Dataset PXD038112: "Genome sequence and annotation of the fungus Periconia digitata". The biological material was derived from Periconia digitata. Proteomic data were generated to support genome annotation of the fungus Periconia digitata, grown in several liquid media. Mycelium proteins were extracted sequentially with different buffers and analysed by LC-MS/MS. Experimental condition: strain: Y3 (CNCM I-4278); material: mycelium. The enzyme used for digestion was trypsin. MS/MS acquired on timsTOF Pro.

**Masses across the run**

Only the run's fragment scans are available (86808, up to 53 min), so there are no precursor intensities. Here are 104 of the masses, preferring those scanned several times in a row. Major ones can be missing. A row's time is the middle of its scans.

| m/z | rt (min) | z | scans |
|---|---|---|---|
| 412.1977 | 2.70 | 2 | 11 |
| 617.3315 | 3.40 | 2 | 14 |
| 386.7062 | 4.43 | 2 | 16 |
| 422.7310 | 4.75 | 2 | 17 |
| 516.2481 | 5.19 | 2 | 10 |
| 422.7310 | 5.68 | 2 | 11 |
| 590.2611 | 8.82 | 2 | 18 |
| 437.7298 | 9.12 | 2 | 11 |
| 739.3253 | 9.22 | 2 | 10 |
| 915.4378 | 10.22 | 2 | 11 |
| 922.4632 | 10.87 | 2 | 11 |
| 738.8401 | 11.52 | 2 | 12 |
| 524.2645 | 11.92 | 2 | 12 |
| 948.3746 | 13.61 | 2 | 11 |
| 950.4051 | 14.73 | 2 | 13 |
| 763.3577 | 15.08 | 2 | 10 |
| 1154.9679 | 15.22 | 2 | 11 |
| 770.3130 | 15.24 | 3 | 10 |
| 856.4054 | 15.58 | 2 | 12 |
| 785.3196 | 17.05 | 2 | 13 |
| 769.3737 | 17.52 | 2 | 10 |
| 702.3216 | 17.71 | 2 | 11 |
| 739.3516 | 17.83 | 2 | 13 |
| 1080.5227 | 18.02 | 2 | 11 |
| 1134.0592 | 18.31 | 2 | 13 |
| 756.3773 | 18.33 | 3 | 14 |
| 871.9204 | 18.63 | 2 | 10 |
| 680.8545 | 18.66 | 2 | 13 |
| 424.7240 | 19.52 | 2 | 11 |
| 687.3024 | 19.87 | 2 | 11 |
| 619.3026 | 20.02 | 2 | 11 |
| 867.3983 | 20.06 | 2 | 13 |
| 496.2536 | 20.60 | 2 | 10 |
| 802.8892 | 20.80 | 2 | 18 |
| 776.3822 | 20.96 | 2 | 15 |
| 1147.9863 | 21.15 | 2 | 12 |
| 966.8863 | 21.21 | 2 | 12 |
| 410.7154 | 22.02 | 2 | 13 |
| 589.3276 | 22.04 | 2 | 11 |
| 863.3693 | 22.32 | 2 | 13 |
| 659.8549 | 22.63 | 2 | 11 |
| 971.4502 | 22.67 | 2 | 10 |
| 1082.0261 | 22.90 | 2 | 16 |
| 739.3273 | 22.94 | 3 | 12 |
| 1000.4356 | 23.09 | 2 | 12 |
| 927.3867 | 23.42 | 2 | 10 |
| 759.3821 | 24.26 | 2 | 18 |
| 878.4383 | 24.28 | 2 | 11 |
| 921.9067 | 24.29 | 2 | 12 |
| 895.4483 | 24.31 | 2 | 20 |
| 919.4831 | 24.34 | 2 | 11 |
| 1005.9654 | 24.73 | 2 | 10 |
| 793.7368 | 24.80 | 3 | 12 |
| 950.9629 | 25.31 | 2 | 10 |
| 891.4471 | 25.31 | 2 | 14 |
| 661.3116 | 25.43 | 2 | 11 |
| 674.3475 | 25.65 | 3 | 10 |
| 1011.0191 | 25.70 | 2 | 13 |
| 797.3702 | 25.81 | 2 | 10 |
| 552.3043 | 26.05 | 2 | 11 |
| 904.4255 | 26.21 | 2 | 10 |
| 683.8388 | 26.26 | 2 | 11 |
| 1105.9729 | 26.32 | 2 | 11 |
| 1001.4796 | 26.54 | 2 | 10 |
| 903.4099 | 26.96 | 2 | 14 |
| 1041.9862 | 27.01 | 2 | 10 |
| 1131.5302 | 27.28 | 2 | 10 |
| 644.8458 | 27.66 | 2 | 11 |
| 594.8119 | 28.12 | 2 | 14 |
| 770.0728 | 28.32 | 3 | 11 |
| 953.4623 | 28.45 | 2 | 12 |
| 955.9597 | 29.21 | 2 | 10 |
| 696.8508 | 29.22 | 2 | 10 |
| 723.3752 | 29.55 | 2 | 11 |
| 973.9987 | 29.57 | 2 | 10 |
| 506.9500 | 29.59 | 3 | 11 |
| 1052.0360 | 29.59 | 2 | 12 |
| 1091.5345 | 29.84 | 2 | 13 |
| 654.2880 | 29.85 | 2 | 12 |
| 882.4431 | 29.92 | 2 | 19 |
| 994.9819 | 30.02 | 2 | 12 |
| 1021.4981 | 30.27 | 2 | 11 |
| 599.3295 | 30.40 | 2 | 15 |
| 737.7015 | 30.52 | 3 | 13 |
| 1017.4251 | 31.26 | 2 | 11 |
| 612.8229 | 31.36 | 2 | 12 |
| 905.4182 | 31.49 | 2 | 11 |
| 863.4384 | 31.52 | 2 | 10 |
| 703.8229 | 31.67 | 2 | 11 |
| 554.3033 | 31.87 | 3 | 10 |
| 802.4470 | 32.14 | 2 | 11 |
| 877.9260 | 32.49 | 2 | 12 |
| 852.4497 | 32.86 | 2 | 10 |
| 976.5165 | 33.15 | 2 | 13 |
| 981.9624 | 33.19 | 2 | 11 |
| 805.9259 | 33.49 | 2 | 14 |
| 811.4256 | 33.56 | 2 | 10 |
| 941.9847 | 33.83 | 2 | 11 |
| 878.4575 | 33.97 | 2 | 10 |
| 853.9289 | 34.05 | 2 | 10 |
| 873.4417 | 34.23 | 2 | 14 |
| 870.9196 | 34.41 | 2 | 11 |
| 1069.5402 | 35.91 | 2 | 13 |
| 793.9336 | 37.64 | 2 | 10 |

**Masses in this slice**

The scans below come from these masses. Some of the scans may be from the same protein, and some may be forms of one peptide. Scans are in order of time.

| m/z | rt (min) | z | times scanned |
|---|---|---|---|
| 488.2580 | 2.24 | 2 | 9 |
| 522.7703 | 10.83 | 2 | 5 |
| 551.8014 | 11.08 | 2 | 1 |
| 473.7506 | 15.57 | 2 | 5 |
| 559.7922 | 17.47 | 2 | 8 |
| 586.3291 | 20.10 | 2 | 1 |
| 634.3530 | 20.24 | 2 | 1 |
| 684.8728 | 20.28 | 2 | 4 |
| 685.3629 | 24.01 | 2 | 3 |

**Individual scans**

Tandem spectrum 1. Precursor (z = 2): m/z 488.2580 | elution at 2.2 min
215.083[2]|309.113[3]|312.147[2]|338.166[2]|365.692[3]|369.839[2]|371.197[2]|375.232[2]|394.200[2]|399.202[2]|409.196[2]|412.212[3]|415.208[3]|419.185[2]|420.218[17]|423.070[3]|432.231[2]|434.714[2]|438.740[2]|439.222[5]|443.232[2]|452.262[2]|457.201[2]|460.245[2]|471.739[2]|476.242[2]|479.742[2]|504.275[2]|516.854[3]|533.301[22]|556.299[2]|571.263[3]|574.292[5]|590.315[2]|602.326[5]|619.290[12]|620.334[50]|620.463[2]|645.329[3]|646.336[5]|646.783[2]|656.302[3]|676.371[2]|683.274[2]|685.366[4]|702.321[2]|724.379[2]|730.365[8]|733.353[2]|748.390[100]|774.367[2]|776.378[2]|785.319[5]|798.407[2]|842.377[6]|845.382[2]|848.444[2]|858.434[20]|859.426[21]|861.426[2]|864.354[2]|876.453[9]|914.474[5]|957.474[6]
Call: VQQSIASSR
ID confidence: 0.99
Also possible: n/a
Peak assignments: y(4) (420.218), y(5) (533.301), y(6) (620.334), y(7) (748.390), y(8) (876.453), y(6)-H2O (602.326), y(7)-H2O 2+ (365.692), y(8)-H2O (858.434), y(8)-NH3 (859.426)

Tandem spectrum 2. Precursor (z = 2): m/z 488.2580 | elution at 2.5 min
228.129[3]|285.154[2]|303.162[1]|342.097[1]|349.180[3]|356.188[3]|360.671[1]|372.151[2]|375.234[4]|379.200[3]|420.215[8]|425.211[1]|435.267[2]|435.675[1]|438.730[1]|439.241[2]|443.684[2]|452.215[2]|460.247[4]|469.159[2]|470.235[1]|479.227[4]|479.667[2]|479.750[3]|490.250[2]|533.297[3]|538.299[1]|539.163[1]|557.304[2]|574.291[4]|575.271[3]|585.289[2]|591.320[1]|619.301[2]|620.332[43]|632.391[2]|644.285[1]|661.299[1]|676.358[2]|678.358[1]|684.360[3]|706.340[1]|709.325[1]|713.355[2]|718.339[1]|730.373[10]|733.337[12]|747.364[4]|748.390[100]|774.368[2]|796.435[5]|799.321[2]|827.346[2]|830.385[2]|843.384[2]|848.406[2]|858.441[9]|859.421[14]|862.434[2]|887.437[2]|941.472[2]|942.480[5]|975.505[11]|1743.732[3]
Same precursor as scan 1 and at about the same time. The peaks in common include that scan's y(4), y(5), y(6) and y(7).
Call: VQQSIASSR
ID confidence: 0.99
Also possible: n/a
Peak assignments: y(3) (349.180), y(4) (420.215), y(5) (533.297), y(6) (620.332), y(7) (748.390), y(8) 2+ (438.730), b(2) (228.129), b(3) (356.188), y(7)-H2O (730.373), y(8)-H2O (858.441), y(8)-NH3 (859.421), b(4)-H2O (425.211), b(5)-H2O (538.299), precursor-NH3 2+ (479.750)

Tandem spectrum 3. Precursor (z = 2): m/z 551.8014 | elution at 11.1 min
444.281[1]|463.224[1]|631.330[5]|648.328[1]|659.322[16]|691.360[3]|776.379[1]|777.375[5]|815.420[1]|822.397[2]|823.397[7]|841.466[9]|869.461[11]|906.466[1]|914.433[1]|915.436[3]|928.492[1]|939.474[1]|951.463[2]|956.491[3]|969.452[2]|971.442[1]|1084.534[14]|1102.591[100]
Call: RVNMSAPLSK
ID confidence: 0.90
Also possible: n/a
Peak assignments: y(4) (444.281), b(6) (659.322), b(8) (869.461), b(9) (956.491), y(9)-H2O (928.492), b(9)-NH3 (939.474), a(6) (631.330), a(8) (841.466)

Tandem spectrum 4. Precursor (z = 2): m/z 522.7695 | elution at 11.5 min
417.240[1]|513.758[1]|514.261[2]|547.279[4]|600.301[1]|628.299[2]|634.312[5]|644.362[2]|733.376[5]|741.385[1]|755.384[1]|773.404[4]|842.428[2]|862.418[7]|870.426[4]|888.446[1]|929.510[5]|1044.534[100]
Call: DRENILER
ID confidence: 0.90
Also possible: n/a
Peak assignments: y(3) (417.240), y(5) (644.362), y(6) (773.404), y(7) (929.510), b(5) (628.299), b(6) (741.385), b(7) (870.426), y(6)-H2O (755.384), a(5) (600.301), a(7) (842.428), precursor-H2O 2+ (513.758), precursor-NH3 2+ (514.261), precursor (1044.534)

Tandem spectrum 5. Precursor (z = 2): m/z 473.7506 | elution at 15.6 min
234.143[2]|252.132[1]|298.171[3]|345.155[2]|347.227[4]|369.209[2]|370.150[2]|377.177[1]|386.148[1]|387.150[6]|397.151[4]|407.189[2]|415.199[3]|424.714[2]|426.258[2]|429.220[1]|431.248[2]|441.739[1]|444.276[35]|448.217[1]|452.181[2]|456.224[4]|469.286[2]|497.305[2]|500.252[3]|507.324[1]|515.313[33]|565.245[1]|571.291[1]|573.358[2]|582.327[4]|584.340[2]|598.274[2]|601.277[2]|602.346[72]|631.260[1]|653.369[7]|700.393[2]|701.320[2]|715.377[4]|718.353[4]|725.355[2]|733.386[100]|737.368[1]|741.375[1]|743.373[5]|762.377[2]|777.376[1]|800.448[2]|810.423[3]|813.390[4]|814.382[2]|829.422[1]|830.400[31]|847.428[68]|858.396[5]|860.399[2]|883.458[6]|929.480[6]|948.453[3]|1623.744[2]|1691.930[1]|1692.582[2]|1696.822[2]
Call: VNMSAPLSK
ID confidence: 0.99
Also possible: n/a
Peak assignments: y(2) (234.143), y(3) (347.227), y(4) (444.276), y(5) (515.313), y(6) (602.346), y(7) (733.386), y(8) (847.428), b(3) (345.155), y(5)-H2O (497.305), y(6)-H2O (584.340), y(7)-H2O (715.377), y(8)-H2O (829.422), y(8)-NH3 (830.400), internal SAPL (369.209)

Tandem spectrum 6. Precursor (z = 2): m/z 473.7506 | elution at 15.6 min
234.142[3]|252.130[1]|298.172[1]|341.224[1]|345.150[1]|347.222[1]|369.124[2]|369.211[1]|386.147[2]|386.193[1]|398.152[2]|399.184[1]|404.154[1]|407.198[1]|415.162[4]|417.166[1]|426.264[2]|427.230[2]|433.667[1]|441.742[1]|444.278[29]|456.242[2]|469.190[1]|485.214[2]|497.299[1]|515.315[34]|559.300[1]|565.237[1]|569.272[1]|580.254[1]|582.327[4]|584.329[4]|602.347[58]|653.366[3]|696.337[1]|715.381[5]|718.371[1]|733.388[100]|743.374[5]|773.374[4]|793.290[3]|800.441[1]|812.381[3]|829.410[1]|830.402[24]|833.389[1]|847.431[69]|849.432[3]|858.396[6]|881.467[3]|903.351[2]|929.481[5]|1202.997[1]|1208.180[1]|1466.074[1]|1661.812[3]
The same precursor as scan 5 and at about the same time. The peaks in common include scan 5's b(3), y(2), y(3), y(4), y(5), y(6), y(7) and y(8).
Call: VNMSAPLSK
ID confidence: 0.99
Also possible: n/a
Peak assignments: y(2) (234.142), y(3) (347.222), y(4) (444.278), y(5) (515.315), y(6) (602.347), y(7) (733.388), y(8) (847.431), b(3) (345.150), y(4)-H2O (426.264), y(5)-H2O (497.299), y(6)-H2O (584.329), y(7)-H2O (715.381), y(8)-H2O (829.410), y(8)-NH3 (830.402), b(4)-NH3 (415.162), b(5)-H2O (485.214), b(7)-NH3 (696.337), internal PLS (298.172), internal SAPL (369.211), internal NMSA (404.154)

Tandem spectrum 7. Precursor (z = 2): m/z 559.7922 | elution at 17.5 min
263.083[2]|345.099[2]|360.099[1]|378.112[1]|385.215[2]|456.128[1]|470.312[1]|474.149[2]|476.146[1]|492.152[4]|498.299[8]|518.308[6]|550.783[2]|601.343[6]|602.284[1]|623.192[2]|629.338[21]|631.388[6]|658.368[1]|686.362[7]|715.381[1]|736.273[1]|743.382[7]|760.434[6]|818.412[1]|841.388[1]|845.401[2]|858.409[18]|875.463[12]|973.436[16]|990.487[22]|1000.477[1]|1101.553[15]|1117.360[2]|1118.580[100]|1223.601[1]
Call: KDDEIMIVR
ID confidence: 0.99
Also possible: n/a
Peak assignments: y(4) (518.308), y(5) (631.388), y(6) (760.434), y(7) (875.463), y(8) (990.487), b(7) (845.401), precursor-H2O 2+ (550.783), precursor (1118.580)
Further peaks fit a co-eluting peptide: RVELMGGDDE/2 at m/z 560.75, with y(3) (378.112), b(3) (385.215), y(5) (492.152), b(4) (498.299), y(6) (623.192), b(5) (629.338), b(6) (686.362), y(7) (736.273), b(7) (743.382), b(8) (858.409), b(9) (973.436)

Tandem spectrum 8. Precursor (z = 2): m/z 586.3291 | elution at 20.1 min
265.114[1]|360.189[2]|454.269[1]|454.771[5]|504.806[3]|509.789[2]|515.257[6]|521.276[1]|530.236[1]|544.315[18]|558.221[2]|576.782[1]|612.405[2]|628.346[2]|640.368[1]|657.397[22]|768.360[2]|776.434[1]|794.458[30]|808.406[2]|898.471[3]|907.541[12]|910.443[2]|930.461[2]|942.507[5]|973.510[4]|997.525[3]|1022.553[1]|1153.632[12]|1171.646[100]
Call: YTLHINGVVR
ID confidence: 0.99
Also possible: n/a
Peak assignments: y(5) (544.315), y(6) (657.397), y(7) (794.458), y(8) (907.541), y(8) 2+ (454.269), b(2) (265.114), b(4) (515.257), b(5) (628.346), b(8) (898.471), b(9) (997.525), y(6)-NH3 (640.368), b(3)-H2O (360.189), precursor (1171.646)

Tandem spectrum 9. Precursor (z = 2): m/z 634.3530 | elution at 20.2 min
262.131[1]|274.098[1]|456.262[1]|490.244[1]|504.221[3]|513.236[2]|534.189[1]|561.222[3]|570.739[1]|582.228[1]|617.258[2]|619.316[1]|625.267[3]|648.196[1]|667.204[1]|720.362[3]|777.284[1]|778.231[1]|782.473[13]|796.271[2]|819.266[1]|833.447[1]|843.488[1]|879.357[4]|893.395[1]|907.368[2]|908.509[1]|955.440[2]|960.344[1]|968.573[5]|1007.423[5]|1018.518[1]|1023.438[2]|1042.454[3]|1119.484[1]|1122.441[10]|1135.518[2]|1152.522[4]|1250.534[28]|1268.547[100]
Call: NGQSVPVPIAASK
ID confidence: 0.50
Also possible: n/a
Peak assignments: y(8) (782.473), y(10) (968.573)

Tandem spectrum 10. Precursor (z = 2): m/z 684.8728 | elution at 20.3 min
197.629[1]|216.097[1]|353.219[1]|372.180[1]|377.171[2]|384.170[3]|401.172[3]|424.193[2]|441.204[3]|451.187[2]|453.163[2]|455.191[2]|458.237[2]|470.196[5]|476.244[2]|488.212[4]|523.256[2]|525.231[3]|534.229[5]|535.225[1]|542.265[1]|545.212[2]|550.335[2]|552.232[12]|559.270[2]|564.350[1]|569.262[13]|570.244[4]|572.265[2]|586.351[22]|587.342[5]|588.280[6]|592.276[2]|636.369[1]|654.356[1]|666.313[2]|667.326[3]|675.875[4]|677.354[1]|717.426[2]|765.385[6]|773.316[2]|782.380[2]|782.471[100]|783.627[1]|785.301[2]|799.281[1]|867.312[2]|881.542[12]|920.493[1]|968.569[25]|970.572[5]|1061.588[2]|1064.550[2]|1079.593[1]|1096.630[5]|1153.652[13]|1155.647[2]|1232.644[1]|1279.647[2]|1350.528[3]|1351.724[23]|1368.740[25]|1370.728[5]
Call: TNGQSVPVPIAASK
ID confidence: 0.90
Also possible: n/a
Peak assignments: y(6) (586.351), y(8) (782.471), y(9) (881.542), y(10) (968.569), y(11) (1096.630), y(12) (1153.652), b(2) (216.097), b(4) (401.172), b(5) (488.212), y(11)-NH3 (1079.593), b(5)-H2O (470.196), b(6)-H2O (569.262), b(6)-NH3 (570.244), b(7)-H2O (666.313), b(8)-H2O (765.385), precursor-H2O 2+ (675.875), precursor (1368.740), internal PIAA (353.219)

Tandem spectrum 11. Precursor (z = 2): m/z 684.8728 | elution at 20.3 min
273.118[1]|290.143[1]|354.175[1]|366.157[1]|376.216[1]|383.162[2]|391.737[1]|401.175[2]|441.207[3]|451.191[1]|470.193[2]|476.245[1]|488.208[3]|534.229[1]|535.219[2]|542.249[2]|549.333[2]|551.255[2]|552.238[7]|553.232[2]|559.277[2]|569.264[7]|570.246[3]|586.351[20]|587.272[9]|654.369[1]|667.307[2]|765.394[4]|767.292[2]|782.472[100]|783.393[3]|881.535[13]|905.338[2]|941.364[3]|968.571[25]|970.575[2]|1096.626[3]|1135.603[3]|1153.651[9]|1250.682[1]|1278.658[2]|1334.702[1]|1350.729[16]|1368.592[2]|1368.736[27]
The same precursor as scan 10 and at about the same time. The peaks in common include that scan's b(4), b(5), y(6), y(8), y(9), y(10), y(11) and y(12).
Call: TNGQSVPVPIAASK
ID confidence: 0.99
Also possible: n/a
Peak assignments: y(4) (376.216), y(6) (586.351), y(8) (782.472), y(8) 2+ (391.737), y(9) (881.535), y(10) (968.571), y(11) (1096.626), y(12) (1153.651), b(3) (273.118), b(4) (401.175), b(5) (488.208), b(6) (587.272), b(8) (783.393), b(12) (1135.603), b(4)-H2O (383.162), b(5)-H2O (470.193), b(6)-H2O (569.264), b(6)-NH3 (570.246), a(6) (559.277), precursor (1368.736), internal PVPIAA (549.333)

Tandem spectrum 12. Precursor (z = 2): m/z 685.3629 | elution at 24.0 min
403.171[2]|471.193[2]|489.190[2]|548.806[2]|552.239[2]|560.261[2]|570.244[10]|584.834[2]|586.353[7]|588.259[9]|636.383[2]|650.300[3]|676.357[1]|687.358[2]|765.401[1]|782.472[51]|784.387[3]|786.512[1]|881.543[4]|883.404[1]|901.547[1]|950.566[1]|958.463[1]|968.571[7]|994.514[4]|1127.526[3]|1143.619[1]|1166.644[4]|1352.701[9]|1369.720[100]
Relative to scan 10, the neutral mass is about 0.98 Da heavier. The peaks in common include that scan's y(6), y(8), y(9) and y(10). Shifted by that mass: that scan's b(5) to 489.190.
Call: TN(deam)GQSVPVPIAASK
ID confidence: 0.85
Also possible: n/a
Peak assignments: y(6) (586.353), y(8) (782.472), y(9) (881.543), y(10) (968.571), b(5) (489.190), b(6) (588.259), b(10) (994.514), y(10)-H2O (950.566), b(6)-H2O (570.244), a(6) (560.261), precursor-H2O 2+ (676.357), precursor (1369.720)

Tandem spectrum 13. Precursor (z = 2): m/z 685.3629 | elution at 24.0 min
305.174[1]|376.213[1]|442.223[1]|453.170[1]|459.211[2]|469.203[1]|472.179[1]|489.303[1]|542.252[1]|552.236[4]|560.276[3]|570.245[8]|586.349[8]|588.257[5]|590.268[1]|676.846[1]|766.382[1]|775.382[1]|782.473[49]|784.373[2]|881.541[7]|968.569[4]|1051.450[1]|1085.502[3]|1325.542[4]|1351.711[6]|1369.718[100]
The same precursor as scan 12 and at about the same time. Recurring here: that scan's b(6), y(6), y(8), y(9) and y(10).
Call: TN(deam)GQSVPVPIAASK
ID confidence: 0.85
Also possible: n/a
Peak assignments: y(3) (305.174), y(4) (376.213), y(5) (489.303), y(6) (586.349), y(8) (782.473), y(9) (881.541), y(10) (968.569), b(6) (588.257), b(8) (784.373), b(6)-H2O (570.245), b(8)-H2O (766.382), precursor-NH3 2+ (676.846), precursor (1369.718)

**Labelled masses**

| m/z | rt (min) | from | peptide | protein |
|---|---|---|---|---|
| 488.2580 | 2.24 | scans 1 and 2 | VQQSIASSR | KOW domain-containing protein (A0A9W4XGM4) |
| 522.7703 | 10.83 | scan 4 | DRENILER | KOW domain-containing protein (A0A9W4XGM4) |
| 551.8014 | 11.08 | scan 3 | RVNMSAPLSK | KOW domain-containing protein (A0A9W4XGM4) |
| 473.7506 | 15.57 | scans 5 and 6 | VNMSAPLSK | KOW domain-containing protein (A0A9W4XGM4) |
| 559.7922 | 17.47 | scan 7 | KDDEIMIVR | KOW domain-containing protein (A0A9W4XGM4) |
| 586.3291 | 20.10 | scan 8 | YTLHINGVVR | KOW domain-containing protein (A0A9W4XGM4) |
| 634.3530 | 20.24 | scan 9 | NGQSVPVPIAASK (only a guess) | KOW domain-containing protein (A0A9W4XGM4), if the peptide is right |
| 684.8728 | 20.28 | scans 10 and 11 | TNGQSVPVPIAASK | KOW domain-containing protein (A0A9W4XGM4) |
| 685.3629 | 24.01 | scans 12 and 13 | TN(deam)GQSVPVPIAASK | KOW domain-containing protein (A0A9W4XGM4) |

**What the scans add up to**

- Scans 1, 2, 3, 4, 5, 6, 7, 8, 10, 11, 12 and 13: 7 peptides of KOW domain-containing protein (PDIGIT_LOCUS843, A0A9W4XGM4). These scans cover residues 4-12, 28-37, 52-60, 78-87, 90-103 and 114-121 of its 135 residues. Scan 9 may belong here too.